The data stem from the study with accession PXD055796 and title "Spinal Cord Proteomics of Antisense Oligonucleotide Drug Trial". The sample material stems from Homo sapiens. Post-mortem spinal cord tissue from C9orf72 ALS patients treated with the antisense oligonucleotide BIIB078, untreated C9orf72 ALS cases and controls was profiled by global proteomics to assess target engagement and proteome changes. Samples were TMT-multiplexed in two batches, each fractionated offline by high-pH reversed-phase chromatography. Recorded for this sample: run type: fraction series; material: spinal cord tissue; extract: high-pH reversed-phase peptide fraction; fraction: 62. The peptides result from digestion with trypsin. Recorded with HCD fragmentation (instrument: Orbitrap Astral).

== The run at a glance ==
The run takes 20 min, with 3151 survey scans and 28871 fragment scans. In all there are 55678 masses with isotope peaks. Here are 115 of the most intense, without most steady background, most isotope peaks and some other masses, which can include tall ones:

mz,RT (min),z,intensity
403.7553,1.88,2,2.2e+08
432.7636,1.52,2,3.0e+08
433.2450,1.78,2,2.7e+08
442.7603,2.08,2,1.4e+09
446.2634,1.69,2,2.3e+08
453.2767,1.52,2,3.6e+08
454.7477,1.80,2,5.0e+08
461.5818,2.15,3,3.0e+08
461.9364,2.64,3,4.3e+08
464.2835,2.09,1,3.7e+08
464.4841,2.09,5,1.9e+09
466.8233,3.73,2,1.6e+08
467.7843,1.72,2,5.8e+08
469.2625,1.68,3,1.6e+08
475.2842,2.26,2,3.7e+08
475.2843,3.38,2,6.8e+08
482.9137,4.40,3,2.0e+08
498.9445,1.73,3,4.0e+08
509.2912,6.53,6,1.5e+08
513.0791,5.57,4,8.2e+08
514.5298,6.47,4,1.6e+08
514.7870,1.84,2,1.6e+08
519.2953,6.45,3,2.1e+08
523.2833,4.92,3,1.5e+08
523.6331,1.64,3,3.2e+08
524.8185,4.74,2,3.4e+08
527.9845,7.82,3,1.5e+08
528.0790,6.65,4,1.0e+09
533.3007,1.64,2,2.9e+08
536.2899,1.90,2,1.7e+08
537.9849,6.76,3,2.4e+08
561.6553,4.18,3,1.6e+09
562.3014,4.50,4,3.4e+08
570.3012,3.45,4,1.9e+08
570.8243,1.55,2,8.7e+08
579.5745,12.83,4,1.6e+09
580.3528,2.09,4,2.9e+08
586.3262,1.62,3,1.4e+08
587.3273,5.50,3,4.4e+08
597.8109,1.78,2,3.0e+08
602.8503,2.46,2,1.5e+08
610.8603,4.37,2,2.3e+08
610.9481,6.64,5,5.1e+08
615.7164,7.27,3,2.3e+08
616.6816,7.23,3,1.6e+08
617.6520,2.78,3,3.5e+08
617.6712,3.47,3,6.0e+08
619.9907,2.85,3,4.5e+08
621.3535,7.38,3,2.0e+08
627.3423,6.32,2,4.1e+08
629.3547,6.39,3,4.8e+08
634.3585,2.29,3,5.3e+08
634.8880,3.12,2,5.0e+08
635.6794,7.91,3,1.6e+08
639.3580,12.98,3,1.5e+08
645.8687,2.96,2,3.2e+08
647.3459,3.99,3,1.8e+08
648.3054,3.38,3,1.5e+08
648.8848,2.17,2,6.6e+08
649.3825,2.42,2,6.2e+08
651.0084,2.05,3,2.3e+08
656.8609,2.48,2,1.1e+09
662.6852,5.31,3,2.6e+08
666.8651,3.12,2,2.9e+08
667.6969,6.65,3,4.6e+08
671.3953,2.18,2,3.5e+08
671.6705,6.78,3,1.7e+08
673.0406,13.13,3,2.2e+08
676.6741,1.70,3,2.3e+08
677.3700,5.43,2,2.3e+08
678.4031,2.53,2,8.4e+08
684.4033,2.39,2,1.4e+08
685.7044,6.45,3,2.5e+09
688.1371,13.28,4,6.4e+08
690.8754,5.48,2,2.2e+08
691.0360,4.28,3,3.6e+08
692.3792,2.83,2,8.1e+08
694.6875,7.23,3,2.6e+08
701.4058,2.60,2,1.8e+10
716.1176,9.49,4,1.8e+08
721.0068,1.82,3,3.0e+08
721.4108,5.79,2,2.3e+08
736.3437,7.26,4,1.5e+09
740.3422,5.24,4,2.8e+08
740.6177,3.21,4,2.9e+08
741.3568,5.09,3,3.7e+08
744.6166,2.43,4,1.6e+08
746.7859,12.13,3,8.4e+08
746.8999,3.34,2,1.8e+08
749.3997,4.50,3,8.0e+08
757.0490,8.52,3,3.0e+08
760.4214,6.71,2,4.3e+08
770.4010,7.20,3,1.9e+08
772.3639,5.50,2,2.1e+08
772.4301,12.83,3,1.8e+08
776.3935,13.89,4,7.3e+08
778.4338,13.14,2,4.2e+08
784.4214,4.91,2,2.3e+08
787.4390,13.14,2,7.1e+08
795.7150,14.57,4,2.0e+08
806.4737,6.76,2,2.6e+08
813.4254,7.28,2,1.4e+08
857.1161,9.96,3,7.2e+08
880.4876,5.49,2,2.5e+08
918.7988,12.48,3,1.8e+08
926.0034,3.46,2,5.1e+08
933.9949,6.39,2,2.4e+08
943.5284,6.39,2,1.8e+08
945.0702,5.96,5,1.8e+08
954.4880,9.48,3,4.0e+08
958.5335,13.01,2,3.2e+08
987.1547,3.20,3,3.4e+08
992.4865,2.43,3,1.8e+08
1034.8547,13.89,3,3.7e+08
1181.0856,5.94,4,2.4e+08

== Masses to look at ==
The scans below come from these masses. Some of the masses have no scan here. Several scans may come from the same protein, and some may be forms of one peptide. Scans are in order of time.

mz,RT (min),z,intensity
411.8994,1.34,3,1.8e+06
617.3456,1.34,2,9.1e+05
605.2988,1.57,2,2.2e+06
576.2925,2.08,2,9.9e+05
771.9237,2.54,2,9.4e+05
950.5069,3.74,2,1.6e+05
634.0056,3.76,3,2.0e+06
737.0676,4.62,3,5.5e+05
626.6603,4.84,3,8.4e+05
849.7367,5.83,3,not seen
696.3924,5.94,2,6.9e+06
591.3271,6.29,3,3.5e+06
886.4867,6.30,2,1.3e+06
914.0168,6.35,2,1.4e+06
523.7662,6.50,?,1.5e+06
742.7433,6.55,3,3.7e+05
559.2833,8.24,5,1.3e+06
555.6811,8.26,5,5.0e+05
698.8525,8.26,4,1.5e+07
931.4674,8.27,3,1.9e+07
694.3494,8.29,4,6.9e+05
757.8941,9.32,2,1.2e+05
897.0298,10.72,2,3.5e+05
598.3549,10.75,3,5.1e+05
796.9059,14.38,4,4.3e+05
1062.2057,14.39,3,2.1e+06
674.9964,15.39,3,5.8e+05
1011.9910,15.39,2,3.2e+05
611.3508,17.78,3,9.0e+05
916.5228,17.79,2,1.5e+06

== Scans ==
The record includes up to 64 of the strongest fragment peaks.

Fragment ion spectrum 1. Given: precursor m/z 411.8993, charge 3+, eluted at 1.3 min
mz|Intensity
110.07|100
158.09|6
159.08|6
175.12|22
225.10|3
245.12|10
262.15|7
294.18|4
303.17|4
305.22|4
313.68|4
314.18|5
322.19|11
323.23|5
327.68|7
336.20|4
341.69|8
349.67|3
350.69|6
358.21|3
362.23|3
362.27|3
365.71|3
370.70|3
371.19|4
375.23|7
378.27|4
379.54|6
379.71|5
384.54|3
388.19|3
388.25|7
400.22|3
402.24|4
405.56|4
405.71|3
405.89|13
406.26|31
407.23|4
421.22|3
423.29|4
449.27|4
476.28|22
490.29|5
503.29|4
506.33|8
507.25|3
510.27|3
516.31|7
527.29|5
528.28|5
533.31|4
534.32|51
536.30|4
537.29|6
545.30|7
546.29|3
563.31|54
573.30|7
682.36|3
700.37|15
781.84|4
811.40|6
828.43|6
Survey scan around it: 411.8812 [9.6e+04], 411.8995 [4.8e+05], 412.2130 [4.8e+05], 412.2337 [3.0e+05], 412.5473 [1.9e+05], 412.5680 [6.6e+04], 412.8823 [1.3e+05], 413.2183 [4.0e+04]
Best hit: [+304.2071]-TQHSTLSR
P(correct): 99%
Other candidates: -
Protein: Syntaxin-1B (STX1B, P61266) (or a close relative)
Fragment matches: 175.12 -> y1; 262.15 -> y2; 375.23 -> y3; 476.28 -> y4; 563.31 -> y5; 700.37 -> y6; 350.69 -> y6++; 828.43 -> y7; 406.26 -> b1; 534.32 -> b2; 379.71 -> b4++; 158.09 -> y1-NH3; 245.12 -> y2-NH3; 358.21 -> y3-NH3; 545.30 -> y5-H2O; 546.29 -> y5-NH3; 682.36 -> y6-H2O; 341.69 -> y6-H2O++; 811.40 -> y7-NH3; 405.71 -> y7-H2O++; 516.31 -> b2-H2O; 327.68 -> b3-NH3++; 370.70 -> b4-H2O++; 371.19 -> b4-NH3++; 421.22 -> b5-H2O++; 378.27 -> a1; 506.33 -> a2; 405.89 -> parent-H2O+++; 225.10 -> int. HS; 110.07 -> imm. H

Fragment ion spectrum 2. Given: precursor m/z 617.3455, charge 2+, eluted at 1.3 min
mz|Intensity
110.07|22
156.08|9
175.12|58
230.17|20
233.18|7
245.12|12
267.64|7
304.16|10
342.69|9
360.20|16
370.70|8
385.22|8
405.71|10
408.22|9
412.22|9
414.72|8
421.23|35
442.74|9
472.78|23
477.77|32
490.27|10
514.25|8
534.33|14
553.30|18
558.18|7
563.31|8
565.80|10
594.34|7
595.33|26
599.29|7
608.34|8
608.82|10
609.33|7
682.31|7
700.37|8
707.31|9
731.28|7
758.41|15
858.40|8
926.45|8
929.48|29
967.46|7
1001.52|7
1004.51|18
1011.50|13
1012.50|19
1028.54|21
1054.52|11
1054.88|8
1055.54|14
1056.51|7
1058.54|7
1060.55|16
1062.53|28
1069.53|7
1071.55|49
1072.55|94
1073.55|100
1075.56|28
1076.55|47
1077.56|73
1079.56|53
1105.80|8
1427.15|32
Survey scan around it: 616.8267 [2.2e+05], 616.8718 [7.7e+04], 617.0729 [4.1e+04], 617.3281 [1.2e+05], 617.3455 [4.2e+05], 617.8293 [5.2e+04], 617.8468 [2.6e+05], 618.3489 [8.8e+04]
Same neutral mass as scan 1, at another charge and at about the same time. Recurring here: scan 1's b2, y1, y5 and y6.
Best hit: [+304.2071]-TQHSTLSR
P(correct): 99%
Other candidates: -
Protein: Syntaxin-1B (STX1B, P61266) (or a close relative)
Fragment matches: 175.12 -> y1; 563.31 -> y5; 700.37 -> y6; 414.72 -> y7++; 534.33 -> b2; 758.41 -> b4; 245.12 -> y2-NH3; 405.71 -> y7-H2O++; 370.70 -> b4-H2O++; 421.23 -> b5-H2O++; 477.77 -> b6-H2O++; 608.34 -> parent-H2O++; 110.07 -> imm. H

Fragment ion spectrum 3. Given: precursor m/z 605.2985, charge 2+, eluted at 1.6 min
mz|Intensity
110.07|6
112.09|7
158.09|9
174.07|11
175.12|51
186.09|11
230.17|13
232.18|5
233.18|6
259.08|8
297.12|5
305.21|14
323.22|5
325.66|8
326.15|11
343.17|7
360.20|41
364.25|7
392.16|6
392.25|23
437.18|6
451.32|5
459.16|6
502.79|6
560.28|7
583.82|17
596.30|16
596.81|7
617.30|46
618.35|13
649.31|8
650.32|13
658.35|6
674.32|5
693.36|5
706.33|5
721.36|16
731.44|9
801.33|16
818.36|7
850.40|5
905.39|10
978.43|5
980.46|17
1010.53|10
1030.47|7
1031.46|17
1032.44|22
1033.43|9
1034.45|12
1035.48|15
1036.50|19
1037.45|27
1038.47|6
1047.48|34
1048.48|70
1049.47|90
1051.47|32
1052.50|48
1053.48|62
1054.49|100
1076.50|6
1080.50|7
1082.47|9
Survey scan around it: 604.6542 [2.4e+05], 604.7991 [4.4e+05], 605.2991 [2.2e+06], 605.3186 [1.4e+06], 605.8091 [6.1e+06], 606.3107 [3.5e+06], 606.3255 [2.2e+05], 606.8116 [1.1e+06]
Best hit: no confident match

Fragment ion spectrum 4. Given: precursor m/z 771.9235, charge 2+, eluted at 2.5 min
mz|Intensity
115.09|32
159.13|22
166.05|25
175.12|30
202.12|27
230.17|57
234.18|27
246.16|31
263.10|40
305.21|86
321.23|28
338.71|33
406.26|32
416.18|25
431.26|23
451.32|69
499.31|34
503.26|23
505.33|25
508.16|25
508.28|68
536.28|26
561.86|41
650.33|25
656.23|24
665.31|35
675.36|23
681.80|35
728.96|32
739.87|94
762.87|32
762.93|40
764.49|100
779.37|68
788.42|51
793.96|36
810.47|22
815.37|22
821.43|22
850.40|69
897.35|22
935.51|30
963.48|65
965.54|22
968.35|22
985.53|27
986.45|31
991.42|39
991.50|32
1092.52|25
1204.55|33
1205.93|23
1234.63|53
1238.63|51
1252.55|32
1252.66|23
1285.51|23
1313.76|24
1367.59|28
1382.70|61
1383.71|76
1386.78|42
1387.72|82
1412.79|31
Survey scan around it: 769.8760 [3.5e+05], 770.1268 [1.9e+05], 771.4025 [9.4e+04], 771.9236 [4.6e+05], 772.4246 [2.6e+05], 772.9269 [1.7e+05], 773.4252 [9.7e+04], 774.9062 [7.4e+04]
Best hit: [+304.2071]-ESEEALQ[+0.9840]K[+304.2071]
P(correct): 95%
Other candidates: -
Protein: Ribosome-binding protein 1 (RRBP1, Q9P2E9)
Fragment matches: 451.32 -> y1; 764.49 -> y4; 650.33 -> b3; 779.37 -> b4; 850.40 -> b5; 963.48 -> b6; 1092.52 -> b7; 406.26 -> a1; 762.93 -> parent-H2O++; 305.21 -> cleaved tag

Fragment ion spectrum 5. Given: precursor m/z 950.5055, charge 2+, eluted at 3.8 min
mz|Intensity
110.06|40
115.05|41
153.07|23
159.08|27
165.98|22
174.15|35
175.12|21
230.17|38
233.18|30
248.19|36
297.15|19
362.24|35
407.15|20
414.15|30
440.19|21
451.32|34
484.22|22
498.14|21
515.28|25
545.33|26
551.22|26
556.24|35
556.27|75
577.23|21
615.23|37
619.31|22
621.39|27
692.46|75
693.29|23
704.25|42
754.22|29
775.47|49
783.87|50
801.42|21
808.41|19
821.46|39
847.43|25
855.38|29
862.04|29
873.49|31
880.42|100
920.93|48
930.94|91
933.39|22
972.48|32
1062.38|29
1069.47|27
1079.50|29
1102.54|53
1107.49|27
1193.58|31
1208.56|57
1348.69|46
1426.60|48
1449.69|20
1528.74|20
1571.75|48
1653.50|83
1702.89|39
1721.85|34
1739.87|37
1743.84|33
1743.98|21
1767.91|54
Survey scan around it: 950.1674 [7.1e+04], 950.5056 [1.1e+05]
Best hit: [+304.2071]-QNSDMQAELQK[+304.2071]
P(correct): 90%
Other candidates: -
Protein: Calcium-binding and coiled-coil domain-containing protein 2 (CALCOCO2, Q13137)
Fragment matches: 451.32 -> y1; 692.46 -> y3; 880.42 -> b5; 1079.50 -> b7; 1208.56 -> b8; 1449.69 -> b10

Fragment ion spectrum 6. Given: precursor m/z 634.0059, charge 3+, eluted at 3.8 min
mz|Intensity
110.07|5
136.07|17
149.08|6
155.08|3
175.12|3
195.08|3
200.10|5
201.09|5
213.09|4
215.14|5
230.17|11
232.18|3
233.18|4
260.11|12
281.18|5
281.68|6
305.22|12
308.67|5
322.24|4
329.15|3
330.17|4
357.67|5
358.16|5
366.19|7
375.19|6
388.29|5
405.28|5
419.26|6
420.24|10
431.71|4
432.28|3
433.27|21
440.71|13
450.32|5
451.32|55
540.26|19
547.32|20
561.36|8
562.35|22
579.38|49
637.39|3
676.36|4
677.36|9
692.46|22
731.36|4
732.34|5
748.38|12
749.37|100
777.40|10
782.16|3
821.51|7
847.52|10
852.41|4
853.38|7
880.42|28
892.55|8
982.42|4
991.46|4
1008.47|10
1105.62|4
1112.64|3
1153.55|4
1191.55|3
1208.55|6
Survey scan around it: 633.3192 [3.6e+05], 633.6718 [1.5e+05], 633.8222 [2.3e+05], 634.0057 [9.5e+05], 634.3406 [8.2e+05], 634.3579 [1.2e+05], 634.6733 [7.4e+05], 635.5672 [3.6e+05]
Same neutral mass as scan 5, at another charge and at about the same time. Shared peaks include that scan's b5, b8, y1 and y3.
Best hit: [+304.2071]-QNSDMQAELQK[+304.2071]
P(correct): 99%
Other candidates: -
Protein: Calcium-binding and coiled-coil domain-containing protein 2 (CALCOCO2, Q13137)
Fragment matches: 451.32 -> y1; 579.38 -> y2; 692.46 -> y3; 821.51 -> y4; 892.55 -> y5; 677.36 -> y9++; 433.27 -> b1; 547.32 -> b2; 749.37 -> b4; 880.42 -> b5; 1008.47 -> b6; 1208.55 -> b8; 561.36 -> y2-H2O; 562.35 -> y2-NH3; 281.68 -> y2-NH3++; 731.36 -> b4-H2O; 732.34 -> b4-NH3; 991.46 -> b6-NH3; 405.28 -> a1; 852.41 -> a5; 200.10 -> int. QA; 201.09 -> int. AE; 260.11 -> int. MQ; 329.15 -> int. QAE; 305.22 -> cleaved tag

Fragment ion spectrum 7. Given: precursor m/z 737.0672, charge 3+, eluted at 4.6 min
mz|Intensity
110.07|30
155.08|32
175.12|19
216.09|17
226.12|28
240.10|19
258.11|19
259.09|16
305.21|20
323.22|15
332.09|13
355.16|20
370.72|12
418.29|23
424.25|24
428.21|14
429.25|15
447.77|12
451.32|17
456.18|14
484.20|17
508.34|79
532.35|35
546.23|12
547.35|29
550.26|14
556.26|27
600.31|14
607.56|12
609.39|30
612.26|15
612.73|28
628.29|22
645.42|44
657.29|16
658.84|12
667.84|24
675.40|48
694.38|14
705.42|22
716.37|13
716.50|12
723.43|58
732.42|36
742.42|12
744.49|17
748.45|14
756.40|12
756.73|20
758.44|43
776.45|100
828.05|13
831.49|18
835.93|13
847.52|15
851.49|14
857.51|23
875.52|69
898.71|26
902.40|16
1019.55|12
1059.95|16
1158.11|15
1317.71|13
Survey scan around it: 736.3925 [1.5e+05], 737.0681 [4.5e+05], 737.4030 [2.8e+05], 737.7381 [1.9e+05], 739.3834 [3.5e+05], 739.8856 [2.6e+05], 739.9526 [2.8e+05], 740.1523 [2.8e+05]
Best hit: [+304.2071]-LEQTVPGAEEQNTGK[+304.2071]
P(correct): 99%
Other candidates: -
Protein: Phosphatase and actin regulator 2 (PHACTR2, O75167)
Fragment matches: 451.32 -> y1; 508.34 -> y2; 609.39 -> y3; 723.43 -> y4; 851.49 -> y5; 667.84 -> y10++; 418.29 -> b1; 547.35 -> b2; 675.40 -> b3; 776.45 -> b4; 875.52 -> b5; 705.42 -> y4-H2O; 658.84 -> y10-H2O++; 758.44 -> b4-H2O; 857.51 -> b5-H2O; 748.45 -> a4; 847.52 -> a5; 226.12 -> int. PGA; 240.10 -> int. GAE-H2O; 258.11 -> int. GAE; 355.16 -> int. PGAE; 484.20 -> int. PGAEE; 612.26 -> int. PGAEEQ

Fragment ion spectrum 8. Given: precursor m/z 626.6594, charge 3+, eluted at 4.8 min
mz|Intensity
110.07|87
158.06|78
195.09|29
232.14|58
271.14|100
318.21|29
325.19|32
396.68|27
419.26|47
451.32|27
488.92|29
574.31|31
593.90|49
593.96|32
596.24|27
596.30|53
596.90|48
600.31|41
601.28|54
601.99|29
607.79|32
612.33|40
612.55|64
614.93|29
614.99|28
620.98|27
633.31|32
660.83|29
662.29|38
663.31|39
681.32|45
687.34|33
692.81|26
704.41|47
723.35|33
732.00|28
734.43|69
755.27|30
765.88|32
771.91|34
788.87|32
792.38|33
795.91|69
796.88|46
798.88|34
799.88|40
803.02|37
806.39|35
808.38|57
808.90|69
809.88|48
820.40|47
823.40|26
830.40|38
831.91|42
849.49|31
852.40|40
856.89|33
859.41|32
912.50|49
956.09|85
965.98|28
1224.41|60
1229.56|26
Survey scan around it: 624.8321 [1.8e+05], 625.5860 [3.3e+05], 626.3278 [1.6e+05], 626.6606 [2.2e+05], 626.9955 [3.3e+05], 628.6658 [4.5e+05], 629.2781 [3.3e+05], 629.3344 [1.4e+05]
Best hit: no peptide assigned

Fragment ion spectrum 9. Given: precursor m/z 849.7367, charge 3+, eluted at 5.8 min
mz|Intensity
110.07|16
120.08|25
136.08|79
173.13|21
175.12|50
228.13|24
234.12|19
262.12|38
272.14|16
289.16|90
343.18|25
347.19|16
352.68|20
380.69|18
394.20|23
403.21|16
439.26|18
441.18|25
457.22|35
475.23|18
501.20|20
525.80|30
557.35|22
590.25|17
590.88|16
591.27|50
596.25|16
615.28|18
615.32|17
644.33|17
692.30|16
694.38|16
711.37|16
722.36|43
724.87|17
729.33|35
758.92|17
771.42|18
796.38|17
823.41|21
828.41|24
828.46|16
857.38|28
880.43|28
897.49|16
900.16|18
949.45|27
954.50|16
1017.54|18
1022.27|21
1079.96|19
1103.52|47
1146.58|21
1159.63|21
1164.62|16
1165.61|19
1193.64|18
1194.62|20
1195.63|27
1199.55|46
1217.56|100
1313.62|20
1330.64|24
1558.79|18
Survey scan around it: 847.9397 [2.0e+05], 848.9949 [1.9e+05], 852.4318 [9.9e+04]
Best hit: [+304.2071]-QDSSTGSYSINFVQNPN[+0.9840]NNR
P(correct): 55%
Other candidates: [+304.2071]-QDSSTGSYSINFVQNPNN[+0.9840]NR (40%)
Protein: Tetratricopeptide repeat protein 1 (TTC1, Q99614)
Fragment matches, assuming the first: 175.12 -> y1; 289.16 -> y2; 403.21 -> y3; 615.28 -> y5; 729.33 -> y6; 857.38 -> y7; 1103.52 -> y9; 722.36 -> b4; 823.41 -> b5; 880.43 -> b6; 1217.56 -> b9; 1330.64 -> b10; 272.14 -> y2-NH3; 501.20 -> y4-NH3; 949.45 -> b7-H2O; 1199.55 -> b9-H2O; 1313.62 -> b10-NH3; 228.13 -> int. IN; 234.12 -> int. NF-CO; 262.12 -> int. NF; 441.18 -> int. NPN[+0.9840]N; 120.08 -> imm. F; 136.08 -> imm. Y

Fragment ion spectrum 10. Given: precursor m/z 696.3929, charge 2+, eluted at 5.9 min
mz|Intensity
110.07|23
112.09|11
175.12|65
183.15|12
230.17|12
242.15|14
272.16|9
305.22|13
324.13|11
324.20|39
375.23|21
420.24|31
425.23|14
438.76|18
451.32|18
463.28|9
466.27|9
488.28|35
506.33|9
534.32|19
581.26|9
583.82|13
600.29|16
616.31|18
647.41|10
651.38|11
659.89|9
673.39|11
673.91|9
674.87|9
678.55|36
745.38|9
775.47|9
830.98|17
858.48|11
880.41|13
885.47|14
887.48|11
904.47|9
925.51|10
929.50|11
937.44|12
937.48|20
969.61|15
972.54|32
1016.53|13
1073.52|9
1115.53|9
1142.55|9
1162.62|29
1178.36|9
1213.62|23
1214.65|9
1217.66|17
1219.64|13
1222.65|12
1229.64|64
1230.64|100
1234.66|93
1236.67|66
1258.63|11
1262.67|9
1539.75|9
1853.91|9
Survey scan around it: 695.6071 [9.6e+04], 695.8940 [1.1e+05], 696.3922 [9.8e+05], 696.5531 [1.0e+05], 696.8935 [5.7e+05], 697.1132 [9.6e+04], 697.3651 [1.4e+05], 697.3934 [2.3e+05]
Best hit: [+304.2071]-ASALQEALER
P(correct): 99%
Other candidates: -
Protein: Aromatic-L-amino-acid decarboxylase (DDC, P20711)
Fragment matches: 175.12 -> y1; 488.28 -> y4; 745.38 -> y6; 858.48 -> y7; 929.50 -> y8; 1016.53 -> y9; 463.28 -> b2; 534.32 -> b3; 647.41 -> b4; 775.47 -> b5; 1217.66 -> b9; 600.29 -> y5-NH3; 887.48 -> b6-NH3; 506.33 -> a3; 112.09 -> imm. R-NH3

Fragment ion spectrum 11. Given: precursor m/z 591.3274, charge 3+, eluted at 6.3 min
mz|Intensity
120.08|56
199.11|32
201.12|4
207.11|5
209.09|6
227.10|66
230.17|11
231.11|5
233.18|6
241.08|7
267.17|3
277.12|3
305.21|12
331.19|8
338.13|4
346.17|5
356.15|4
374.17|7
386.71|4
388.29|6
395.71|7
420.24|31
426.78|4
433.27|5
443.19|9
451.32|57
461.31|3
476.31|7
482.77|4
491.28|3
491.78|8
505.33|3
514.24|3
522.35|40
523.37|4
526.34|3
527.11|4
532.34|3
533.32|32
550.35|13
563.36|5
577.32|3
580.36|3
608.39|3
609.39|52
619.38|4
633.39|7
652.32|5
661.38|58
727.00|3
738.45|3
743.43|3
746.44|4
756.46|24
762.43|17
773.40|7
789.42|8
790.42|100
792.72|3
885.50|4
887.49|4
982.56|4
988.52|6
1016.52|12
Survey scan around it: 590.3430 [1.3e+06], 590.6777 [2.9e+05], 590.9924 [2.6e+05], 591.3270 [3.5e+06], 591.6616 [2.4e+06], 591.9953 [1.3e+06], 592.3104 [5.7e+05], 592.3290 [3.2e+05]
Best hit: [+304.2071]-DLQEPEFSAK[+304.2071]
P(correct): 99%
Other candidates: -
Protein: Histamine N-methyltransferase (HNMT, P50135)
Fragment matches: 451.32 -> y1; 522.35 -> y2; 609.39 -> y3; 756.46 -> y4; 885.50 -> y5; 982.56 -> y6; 491.78 -> y6++; 420.24 -> b1; 533.32 -> b2; 661.38 -> b3; 790.42 -> b4; 887.49 -> b5; 1016.52 -> b6; 738.45 -> y4-H2O; 482.77 -> y6-H2O++; 773.40 -> b4-NH3; 505.33 -> a2; 633.39 -> a3; 762.43 -> a4; 988.52 -> a6; 199.11 -> int. EP-CO; 209.09 -> int. EP-H2O; 227.10 -> int. EP; 277.12 -> int. EF; 338.13 -> int. EPE-H2O; 356.15 -> int. EPE; 374.17 -> int. PEF; 120.08 -> imm. F; 305.21 -> cleaved tag

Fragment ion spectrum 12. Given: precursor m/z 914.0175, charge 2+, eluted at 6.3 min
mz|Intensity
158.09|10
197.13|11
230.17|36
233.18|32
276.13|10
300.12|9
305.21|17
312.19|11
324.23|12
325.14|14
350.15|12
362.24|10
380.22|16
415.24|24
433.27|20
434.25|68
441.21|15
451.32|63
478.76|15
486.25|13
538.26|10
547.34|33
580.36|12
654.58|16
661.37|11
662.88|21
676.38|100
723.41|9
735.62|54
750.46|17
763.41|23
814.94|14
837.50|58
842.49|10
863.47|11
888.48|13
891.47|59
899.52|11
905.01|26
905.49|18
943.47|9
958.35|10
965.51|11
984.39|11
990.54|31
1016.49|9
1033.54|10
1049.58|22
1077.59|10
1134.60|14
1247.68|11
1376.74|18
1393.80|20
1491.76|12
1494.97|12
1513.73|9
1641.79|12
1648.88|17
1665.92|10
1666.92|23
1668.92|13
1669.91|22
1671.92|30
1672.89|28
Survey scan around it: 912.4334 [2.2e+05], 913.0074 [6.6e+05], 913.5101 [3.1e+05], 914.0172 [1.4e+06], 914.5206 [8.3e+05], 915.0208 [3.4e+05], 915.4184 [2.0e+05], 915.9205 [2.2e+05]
Best hit: [+304.2071]-ELESQVSGLEK[+304.2071]
P(correct): 99%
Other candidates: -
Protein: Ribosome-binding protein 1 (RRBP1, Q9P2E9)
Fragment matches: 451.32 -> y1; 580.36 -> y2; 750.46 -> y4; 837.50 -> y5; 1393.80 -> y10; 434.25 -> b1; 547.34 -> b2; 676.38 -> b3; 763.41 -> b4; 891.47 -> b5; 990.54 -> b6; 1134.60 -> b8; 1247.68 -> b9; 1376.74 -> b10; 863.47 -> a5; 905.01 -> parent-H2O++; 905.49 -> parent-NH3++; 305.21 -> cleaved tag

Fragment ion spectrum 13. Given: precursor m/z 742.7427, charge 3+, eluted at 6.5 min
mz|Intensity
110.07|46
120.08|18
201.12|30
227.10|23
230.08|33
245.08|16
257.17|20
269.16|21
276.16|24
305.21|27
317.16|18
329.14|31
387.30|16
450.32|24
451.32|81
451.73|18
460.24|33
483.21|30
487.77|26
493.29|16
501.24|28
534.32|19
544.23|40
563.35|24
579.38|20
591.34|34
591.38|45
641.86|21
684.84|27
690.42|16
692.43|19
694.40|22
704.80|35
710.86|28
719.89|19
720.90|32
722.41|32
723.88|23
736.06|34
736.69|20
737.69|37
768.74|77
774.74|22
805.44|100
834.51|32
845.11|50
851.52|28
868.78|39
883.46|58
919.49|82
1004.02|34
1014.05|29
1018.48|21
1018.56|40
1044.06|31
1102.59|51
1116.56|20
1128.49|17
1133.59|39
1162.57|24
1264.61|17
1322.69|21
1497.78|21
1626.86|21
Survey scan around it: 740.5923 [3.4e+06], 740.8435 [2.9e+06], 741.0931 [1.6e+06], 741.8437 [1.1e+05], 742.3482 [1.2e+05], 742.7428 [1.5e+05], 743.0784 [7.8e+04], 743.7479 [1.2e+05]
Best hit: [+304.2071]-AGTGVDNVDLEAATR[+0.9840]K[+304.2071]
P(correct): 90%
Other candidates: -
Protein: D-3-phosphoglycerate dehydrogenase (PHGDH, O43175)
Fragment matches: 451.32 -> y1; 851.52 -> y5; 534.32 -> b3; 591.34 -> b4; 690.42 -> b5; 805.44 -> b6; 919.49 -> b7; 1018.56 -> b8; 1133.59 -> b9; 591.38 -> y2-NH3; 692.43 -> y3-NH3; 834.51 -> y5-NH3; 1116.56 -> b9-NH3; 329.14 -> int. VDN; 305.21 -> cleaved tag

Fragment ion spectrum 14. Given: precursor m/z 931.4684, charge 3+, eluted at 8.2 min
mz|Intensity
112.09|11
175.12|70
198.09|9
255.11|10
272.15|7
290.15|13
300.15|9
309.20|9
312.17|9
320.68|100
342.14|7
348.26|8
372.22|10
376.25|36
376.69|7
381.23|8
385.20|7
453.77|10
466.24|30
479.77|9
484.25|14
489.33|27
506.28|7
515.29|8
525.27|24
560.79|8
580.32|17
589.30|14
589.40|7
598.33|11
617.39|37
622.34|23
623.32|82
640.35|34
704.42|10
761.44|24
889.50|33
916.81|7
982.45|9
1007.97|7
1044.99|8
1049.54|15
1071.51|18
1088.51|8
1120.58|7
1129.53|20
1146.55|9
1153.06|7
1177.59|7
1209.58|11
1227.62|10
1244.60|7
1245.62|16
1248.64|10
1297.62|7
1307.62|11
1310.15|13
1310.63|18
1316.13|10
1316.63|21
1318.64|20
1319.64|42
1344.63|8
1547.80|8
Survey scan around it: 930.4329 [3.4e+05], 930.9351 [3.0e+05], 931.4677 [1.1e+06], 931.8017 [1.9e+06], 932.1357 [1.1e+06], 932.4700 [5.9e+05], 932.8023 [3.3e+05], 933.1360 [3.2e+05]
Best hit: [+304.2071]-ALQSGQC[+57.0215]AGAALDVFTEEPPRDR
P(correct): 99%
Other candidates: -
Protein: D-3-phosphoglycerate dehydrogenase (PHGDH, O43175)
Fragment matches: 175.12 -> y1; 290.15 -> y2; 272.15 -> y4++; 640.35 -> y5; 320.68 -> y5++; 385.20 -> y6++; 1146.55 -> y9; 1245.62 -> y10; 623.32 -> y10++; 1044.99 -> y19++; 1088.51 -> y20++; 376.25 -> b1; 489.33 -> b2; 617.39 -> b3; 704.42 -> b4; 761.44 -> b5; 889.50 -> b6; 1049.54 -> b7; 1120.58 -> b8; 1177.59 -> b9; 1248.64 -> b10; 622.34 -> y5-H2O; 312.17 -> y5-NH3++; 982.45 -> y8-NH3; 1129.53 -> y9-NH3; 1227.62 -> y10-H2O; 1007.97 -> y18-NH3++; 348.26 -> a1; 589.40 -> a3; 300.15 -> int. ALD; 466.24 -> int. PPRD; 112.09 -> imm. R-NH3

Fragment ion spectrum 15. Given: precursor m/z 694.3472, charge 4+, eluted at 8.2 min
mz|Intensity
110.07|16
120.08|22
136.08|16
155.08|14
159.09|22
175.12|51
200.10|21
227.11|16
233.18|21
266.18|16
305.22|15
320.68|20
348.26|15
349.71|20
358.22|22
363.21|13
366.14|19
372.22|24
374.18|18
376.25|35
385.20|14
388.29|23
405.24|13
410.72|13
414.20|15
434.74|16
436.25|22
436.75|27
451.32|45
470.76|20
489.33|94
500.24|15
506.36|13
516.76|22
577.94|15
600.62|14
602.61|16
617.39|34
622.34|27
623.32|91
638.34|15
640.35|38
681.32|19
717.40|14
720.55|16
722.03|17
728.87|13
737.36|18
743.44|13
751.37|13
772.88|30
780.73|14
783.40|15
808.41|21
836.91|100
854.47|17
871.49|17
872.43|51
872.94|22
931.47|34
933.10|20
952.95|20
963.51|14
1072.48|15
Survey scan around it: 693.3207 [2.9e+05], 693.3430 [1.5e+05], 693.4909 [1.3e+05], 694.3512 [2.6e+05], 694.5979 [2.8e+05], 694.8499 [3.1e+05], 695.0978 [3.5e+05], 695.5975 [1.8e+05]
Compared with scan 14, this peptide measures about 18.02 Da lighter. Shared peaks include that scan's b1, b2, b3, y1, y5, y5++, y6++ and y10++. Shifted by that mass: that scan's b5 to 743.44, b6 to 871.49.
Best hit: [+304.2071]-ALQS[-18.0106]GQC[+57.0215]AGAALDVFTEEPPRDR
P(correct): 85%
Other candidates: -
Protein: D-3-phosphoglycerate dehydrogenase (PHGDH, O43175)
Fragment matches: 175.12 -> y1; 640.35 -> y5; 320.68 -> y5++; 385.20 -> y6++; 500.24 -> y8++; 623.32 -> y10++; 737.36 -> y12++; 772.88 -> y13++; 808.41 -> y14++; 836.91 -> y15++; 872.43 -> y16++; 376.25 -> b1; 489.33 -> b2; 617.39 -> b3; 743.44 -> b5; 871.49 -> b6; 622.34 -> y5-H2O; 751.37 -> y6-H2O; 854.47 -> b6-NH3; 348.26 -> a1; 200.10 -> int. AGA; 120.08 -> imm. F

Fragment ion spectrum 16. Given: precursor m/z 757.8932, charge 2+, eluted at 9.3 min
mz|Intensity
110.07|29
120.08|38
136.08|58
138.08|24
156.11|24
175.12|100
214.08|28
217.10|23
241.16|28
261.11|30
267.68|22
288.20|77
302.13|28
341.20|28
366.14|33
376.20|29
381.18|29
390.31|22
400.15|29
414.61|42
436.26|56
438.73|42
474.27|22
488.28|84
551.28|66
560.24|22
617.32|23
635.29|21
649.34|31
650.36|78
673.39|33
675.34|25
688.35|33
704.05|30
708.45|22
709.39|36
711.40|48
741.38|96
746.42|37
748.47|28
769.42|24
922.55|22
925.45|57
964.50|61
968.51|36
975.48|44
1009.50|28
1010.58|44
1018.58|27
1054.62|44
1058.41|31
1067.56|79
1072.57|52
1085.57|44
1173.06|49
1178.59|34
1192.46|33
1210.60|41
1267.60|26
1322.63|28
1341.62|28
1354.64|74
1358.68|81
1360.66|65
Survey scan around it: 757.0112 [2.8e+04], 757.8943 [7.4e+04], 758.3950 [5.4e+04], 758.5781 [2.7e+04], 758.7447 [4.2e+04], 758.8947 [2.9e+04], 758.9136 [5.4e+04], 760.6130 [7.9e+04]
Best hit: [+304.2071]-MDVFTEAELR
P(correct): 99%
Other candidates: -
Protein: Conserved oligomeric Golgi complex subunit 8 (COG8, Q96MW5)
Fragment matches: 175.12 -> y1; 288.20 -> y2; 488.28 -> y4; 617.32 -> y5; 964.50 -> y8; 436.26 -> b1; 551.28 -> b2; 650.36 -> b3; 1009.50 -> b6-H2O; 302.13 -> int. TEA; 120.08 -> imm. F

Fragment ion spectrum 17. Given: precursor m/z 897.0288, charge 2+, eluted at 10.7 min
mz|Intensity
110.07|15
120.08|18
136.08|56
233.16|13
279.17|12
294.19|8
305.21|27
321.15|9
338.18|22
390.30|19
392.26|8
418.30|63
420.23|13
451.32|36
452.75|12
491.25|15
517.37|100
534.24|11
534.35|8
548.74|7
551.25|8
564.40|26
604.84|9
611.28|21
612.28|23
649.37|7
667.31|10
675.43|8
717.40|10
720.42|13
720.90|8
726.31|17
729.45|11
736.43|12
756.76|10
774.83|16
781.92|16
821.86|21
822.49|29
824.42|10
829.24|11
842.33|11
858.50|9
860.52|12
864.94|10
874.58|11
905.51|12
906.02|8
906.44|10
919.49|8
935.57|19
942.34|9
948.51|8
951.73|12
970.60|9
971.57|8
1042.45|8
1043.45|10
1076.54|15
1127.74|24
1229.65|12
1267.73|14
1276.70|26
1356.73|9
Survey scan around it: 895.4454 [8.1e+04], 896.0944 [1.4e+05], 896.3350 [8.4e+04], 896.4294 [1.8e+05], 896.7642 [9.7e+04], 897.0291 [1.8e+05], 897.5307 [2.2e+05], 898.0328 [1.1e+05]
Best hit: [+304.2071]-IVPDEIEEIK[+304.2071]
P(correct): 99%
Other candidates: -
Protein: Gephyrin (GPHN, Q9NQX3)
Fragment matches: 451.32 -> y1; 564.40 -> y2; 822.49 -> y4; 935.57 -> y5; 1276.70 -> y8; 418.30 -> b1; 517.37 -> b2; 729.45 -> b4; 858.50 -> b5; 971.57 -> b6; 1229.65 -> b8; 675.43 -> y3-H2O; 390.30 -> a1; 305.21 -> cleaved tag

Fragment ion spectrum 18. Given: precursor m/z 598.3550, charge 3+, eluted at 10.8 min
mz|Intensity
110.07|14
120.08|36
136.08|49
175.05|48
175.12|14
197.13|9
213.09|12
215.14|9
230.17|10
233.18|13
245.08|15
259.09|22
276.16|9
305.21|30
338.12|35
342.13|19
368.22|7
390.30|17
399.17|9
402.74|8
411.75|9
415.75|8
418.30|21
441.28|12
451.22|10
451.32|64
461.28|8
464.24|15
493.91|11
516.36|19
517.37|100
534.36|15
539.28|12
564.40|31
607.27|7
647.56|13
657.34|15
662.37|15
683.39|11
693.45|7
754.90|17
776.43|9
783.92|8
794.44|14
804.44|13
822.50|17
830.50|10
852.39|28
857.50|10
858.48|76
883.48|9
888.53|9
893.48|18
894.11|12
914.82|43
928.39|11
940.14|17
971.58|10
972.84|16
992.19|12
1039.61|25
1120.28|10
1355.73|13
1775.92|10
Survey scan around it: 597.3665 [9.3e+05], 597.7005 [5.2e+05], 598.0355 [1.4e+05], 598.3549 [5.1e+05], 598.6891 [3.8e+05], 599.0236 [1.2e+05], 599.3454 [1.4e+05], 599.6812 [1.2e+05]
The same neutral mass as scan 17, at another charge and at about the same time. Recurring here: scan 17's b1, b2, b6, y1, y2 and y4.
Best hit: [+304.2071]-IVPDEIEEIK[+304.2071]
P(correct): 99%
Other candidates: -
Protein: Gephyrin (GPHN, Q9NQX3)
Fragment matches: 451.32 -> y1; 564.40 -> y2; 693.45 -> y3; 822.50 -> y4; 411.75 -> y4++; 418.30 -> b1; 517.37 -> b2; 858.48 -> b5; 971.58 -> b6; 402.74 -> y4-H2O++; 390.30 -> a1; 830.50 -> a5; 342.13 -> int. PDE; 305.21 -> cleaved tag

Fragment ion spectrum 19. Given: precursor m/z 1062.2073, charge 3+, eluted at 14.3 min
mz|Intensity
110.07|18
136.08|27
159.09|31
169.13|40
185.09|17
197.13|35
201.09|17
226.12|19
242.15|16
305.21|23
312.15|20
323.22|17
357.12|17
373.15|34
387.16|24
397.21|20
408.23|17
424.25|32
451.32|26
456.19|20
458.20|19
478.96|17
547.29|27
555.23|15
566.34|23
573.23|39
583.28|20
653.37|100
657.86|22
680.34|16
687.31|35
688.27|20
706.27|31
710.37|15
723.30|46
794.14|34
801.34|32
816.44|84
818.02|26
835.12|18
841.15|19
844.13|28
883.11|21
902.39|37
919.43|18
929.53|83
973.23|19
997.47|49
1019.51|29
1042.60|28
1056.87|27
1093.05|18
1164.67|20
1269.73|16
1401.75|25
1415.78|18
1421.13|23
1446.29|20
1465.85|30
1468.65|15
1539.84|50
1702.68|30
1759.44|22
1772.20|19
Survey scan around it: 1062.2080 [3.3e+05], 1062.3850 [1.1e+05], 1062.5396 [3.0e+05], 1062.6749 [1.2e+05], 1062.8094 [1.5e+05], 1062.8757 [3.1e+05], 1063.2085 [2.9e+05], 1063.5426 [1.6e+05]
Best hit: AEWADIDPVPQNDGPNPVVQIIYSDK[+304.2071]
P(correct): 99%
Other candidates: -
Protein: Protein farnesyltransferase/geranylgeranyltransferase type-1 subunit alpha (FNTA, P49354)
Fragment matches: 451.32 -> y1; 566.34 -> y2; 653.37 -> y3; 816.44 -> y4; 929.53 -> y5; 1042.60 -> y6; 1269.73 -> y8; 1465.85 -> y10; 201.09 -> b2; 387.16 -> b3; 458.20 -> b4; 573.23 -> b5; 801.34 -> b7; 997.47 -> b9; 312.15 -> int. DPV; 373.15 -> int. WAD; 424.25 -> int. PVVQ; 136.08 -> imm. Y; 159.09 -> imm. W; 305.21 -> cleaved tag

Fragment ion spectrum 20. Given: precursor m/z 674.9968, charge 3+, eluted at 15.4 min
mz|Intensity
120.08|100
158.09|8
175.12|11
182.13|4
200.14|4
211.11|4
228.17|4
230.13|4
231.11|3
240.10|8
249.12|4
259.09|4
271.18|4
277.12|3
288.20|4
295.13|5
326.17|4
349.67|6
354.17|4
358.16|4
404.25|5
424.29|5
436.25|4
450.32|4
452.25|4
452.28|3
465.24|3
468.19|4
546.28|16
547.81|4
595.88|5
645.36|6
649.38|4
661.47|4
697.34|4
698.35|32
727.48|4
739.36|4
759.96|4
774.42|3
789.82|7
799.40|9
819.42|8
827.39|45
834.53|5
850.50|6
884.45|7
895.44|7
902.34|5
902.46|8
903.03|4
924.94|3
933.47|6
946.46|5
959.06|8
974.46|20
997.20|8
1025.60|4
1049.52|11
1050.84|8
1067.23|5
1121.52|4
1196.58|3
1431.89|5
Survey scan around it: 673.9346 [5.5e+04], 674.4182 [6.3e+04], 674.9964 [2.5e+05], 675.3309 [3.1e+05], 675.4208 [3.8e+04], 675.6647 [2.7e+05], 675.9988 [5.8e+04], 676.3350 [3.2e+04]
Best hit: [+304.2071]-FMDEFFEQVEEIR
P(correct): 99%
Other candidates: -
Protein: Syntaxin-1B (STX1B, P61266) (or a close relative)
Fragment matches: 175.12 -> y1; 288.20 -> y2; 546.28 -> y4; 645.36 -> y5; 902.46 -> y7; 1049.52 -> y8; 1196.58 -> y9; 452.28 -> b1; 698.35 -> b3; 827.39 -> b4; 974.46 -> b5; 1121.52 -> b6; 158.09 -> y1-NH3; 271.18 -> y2-NH3; 884.45 -> y7-H2O; 424.29 -> a1; 799.40 -> a4; 946.46 -> a5; 249.12 -> int. EF-CO; 259.09 -> int. EE; 277.12 -> int. EF; 358.16 -> int. VEE; 120.08 -> imm. F

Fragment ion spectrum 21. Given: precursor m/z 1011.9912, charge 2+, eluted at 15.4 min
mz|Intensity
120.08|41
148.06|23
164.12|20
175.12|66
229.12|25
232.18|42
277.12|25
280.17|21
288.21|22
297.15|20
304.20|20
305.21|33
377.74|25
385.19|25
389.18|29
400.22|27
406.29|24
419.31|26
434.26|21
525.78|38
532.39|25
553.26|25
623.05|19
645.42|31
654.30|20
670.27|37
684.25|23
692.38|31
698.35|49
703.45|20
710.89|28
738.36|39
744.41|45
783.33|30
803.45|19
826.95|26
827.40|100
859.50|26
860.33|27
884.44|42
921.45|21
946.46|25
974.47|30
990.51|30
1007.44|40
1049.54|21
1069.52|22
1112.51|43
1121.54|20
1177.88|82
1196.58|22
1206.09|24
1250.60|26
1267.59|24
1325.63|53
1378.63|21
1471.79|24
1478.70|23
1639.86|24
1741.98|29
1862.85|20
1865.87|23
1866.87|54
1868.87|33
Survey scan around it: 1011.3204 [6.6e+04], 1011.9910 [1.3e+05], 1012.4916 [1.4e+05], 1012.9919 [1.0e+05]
The same neutral mass as scan 20, at another charge and at about the same time. Recurring here: that scan's b3, b4, b5, b6, y1, y2, y8 and y9.
Best hit: [+304.2071]-FMDEFFEQVEEIR
P(correct): 99%
Other candidates: -
Protein: Syntaxin-1B (STX1B, P61266) (or a close relative)
Fragment matches: 175.12 -> y1; 288.21 -> y2; 1049.54 -> y8; 1196.58 -> y9; 1325.63 -> y10; 698.35 -> b3; 827.40 -> b4; 974.47 -> b5; 1121.54 -> b6; 1378.63 -> b8; 400.22 -> y3-NH3; 884.44 -> y7-H2O; 120.08 -> imm. F; 305.21 -> cleaved tag

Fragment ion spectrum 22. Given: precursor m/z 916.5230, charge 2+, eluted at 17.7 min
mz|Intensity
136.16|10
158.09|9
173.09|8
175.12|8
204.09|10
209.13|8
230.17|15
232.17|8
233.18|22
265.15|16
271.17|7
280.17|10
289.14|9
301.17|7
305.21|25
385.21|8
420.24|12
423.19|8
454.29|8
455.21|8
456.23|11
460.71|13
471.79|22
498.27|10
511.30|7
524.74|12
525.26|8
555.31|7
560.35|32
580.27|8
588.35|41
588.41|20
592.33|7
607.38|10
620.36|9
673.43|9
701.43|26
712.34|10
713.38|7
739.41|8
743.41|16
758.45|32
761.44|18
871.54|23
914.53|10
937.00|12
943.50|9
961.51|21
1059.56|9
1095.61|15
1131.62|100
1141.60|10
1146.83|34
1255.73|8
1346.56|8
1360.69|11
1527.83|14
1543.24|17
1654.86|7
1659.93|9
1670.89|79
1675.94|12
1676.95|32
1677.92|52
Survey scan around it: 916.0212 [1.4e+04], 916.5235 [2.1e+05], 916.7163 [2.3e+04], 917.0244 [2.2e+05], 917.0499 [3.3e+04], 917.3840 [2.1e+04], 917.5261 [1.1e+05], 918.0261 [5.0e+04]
Best hit: [+304.2071]-PWIGLAEALGTLMR
P(correct): 99%
Other candidates: -
Protein: D-3-phosphoglycerate dehydrogenase (PHGDH, O43175)
Fragment matches: 175.12 -> y1; 761.44 -> y7; 961.51 -> y9; 1131.62 -> y11; 588.35 -> b2; 701.43 -> b3; 758.45 -> b4; 871.54 -> b5; 1255.73 -> b9; 158.09 -> y1-NH3; 289.14 -> y2-NH3; 943.50 -> y9-H2O; 560.35 -> a2; 673.43 -> a3; 385.21 -> int. LAEA; 305.21 -> cleaved tag

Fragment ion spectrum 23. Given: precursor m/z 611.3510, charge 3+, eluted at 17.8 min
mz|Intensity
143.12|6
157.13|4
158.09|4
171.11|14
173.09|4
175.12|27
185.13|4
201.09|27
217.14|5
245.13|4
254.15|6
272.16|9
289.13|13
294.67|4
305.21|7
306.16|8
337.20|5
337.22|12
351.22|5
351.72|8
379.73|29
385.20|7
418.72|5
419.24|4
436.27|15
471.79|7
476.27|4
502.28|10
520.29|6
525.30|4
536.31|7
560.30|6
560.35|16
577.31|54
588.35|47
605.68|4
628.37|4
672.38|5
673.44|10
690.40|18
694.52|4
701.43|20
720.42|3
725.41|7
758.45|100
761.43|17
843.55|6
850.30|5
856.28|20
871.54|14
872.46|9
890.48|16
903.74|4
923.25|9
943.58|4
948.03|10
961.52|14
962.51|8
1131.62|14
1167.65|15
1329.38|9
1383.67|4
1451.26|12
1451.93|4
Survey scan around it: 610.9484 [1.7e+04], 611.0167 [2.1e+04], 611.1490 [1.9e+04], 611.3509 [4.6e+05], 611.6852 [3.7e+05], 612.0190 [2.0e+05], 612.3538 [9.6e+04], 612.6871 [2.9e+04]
Same neutral mass as scan 22, at another charge and at about the same time. Shared peaks include scan 22's b2, b3, b4, b5, y1, y7, y9 and y11.
Best hit: [+304.2071]-PWIGLAEALGTLMR
P(correct): 99%
Other candidates: -
Protein: D-3-phosphoglycerate dehydrogenase (PHGDH, O43175)
Fragment matches: 175.12 -> y1; 306.16 -> y2; 419.24 -> y3; 520.29 -> y4; 577.31 -> y5; 690.40 -> y6; 761.43 -> y7; 890.48 -> y8; 961.52 -> y9; 1131.62 -> y11; 588.35 -> b2; 701.43 -> b3; 758.45 -> b4; 871.54 -> b5; 158.09 -> y1-NH3; 289.13 -> y2-NH3; 502.28 -> y4-H2O; 672.38 -> y6-H2O; 872.46 -> y8-H2O; 560.35 -> a2; 673.44 -> a3; 843.55 -> a5; 605.68 -> parent-NH3+++; 143.12 -> int. IG-CO; 157.13 -> int. LA-CO; 171.11 -> int. IG; 173.09 -> int. AE-CO; 185.13 -> int. LA; 201.09 -> int. AE; 217.14 -> int. LM-CO; 245.13 -> int. LM; 254.15 -> int. LGT-H2O; 272.16 -> int. LGT; 305.21 -> cleaved tag

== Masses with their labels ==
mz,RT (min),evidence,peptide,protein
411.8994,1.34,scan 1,[+304.2071]-TQHSTLSR,STX1B (or a close relative)
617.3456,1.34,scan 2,[+304.2071]-TQHSTLSR,STX1B (or a close relative)
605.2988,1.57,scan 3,unassigned,-
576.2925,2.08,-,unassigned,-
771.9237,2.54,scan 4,[+304.2071]-ESEEALQ[+0.9840]K[+304.2071],RRBP1
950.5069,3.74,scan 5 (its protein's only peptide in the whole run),[+304.2071]-QNSDMQAELQK[+304.2071],CALCOCO2 (rests on one peptide)
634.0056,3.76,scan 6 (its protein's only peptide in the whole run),[+304.2071]-QNSDMQAELQK[+304.2071],CALCOCO2 (rests on one peptide)
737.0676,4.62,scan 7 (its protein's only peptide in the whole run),[+304.2071]-LEQTVPGAEEQNTGK[+304.2071],PHACTR2 (rests on one peptide)
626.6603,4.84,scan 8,unassigned,-
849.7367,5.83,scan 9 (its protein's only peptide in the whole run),[+304.2071]-QDSSTGSYSINFVQNPN[+0.9840]NNR (site uncertain),TTC1 (rests on one peptide)
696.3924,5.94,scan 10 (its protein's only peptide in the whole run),[+304.2071]-ASALQEALER,DDC (rests on one peptide)
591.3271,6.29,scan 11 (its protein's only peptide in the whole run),[+304.2071]-DLQEPEFSAK[+304.2071],HNMT (rests on one peptide)
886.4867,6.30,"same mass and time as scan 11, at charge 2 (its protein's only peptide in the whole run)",[+304.2071]-DLQEPEFSAK[+304.2071],HNMT (rests on one peptide)
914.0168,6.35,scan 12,[+304.2071]-ELESQVSGLEK[+304.2071],RRBP1
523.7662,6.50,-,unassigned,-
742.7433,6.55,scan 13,[+304.2071]-AGTGVDNVDLEAATR[+0.9840]K[+304.2071],PHGDH
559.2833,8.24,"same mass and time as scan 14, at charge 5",[+304.2071]-ALQSGQC[+57.0215]AGAALDVFTEEPPRDR,PHGDH
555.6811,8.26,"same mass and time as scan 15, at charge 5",[+304.2071]-ALQS[-18.0106]GQC[+57.0215]AGAALDVFTEEPPRDR,PHGDH
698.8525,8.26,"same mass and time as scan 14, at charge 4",[+304.2071]-ALQSGQC[+57.0215]AGAALDVFTEEPPRDR,PHGDH
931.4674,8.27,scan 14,[+304.2071]-ALQSGQC[+57.0215]AGAALDVFTEEPPRDR,PHGDH
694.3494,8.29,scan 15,[+304.2071]-ALQS[-18.0106]GQC[+57.0215]AGAALDVFTEEPPRDR,PHGDH
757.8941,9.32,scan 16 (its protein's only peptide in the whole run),[+304.2071]-MDVFTEAELR,COG8 (rests on one peptide)
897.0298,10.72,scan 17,[+304.2071]-IVPDEIEEIK[+304.2071],GPHN
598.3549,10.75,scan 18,[+304.2071]-IVPDEIEEIK[+304.2071],GPHN
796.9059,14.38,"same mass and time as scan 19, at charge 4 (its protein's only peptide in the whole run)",AEWADIDPVPQNDGPNPVVQIIYSDK[+304.2071],FNTA (rests on one peptide)
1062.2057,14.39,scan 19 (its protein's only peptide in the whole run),AEWADIDPVPQNDGPNPVVQIIYSDK[+304.2071],FNTA (rests on one peptide)
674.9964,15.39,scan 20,[+304.2071]-FMDEFFEQVEEIR,STX1B (or a close relative)
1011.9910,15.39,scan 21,[+304.2071]-FMDEFFEQVEEIR,STX1B (or a close relative)
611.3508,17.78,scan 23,[+304.2071]-PWIGLAEALGTLMR,PHGDH
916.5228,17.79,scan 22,[+304.2071]-PWIGLAEALGTLMR,PHGDH

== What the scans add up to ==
- Scans 1, 2, 20 and 21: 2 peptides of Syntaxin-1B (STX1B, P61266). These scans cover residues 28-40 and 117-124 of its 288 residues. Each could also come from a close relative.
- Scans 4 and 12: 2 peptides of Ribosome-binding protein 1 (RRBP1, Q9P2E9). These scans cover residues 875-882 and 991-1001 of its 1410 residues.
- Scans 13, 14, 15, 22 and 23: 3 peptides of D-3-phosphoglycerate dehydrogenase (PHGDH, O43175). These scans cover residues 76-91, 248-270 and 331-344 of its 533 residues.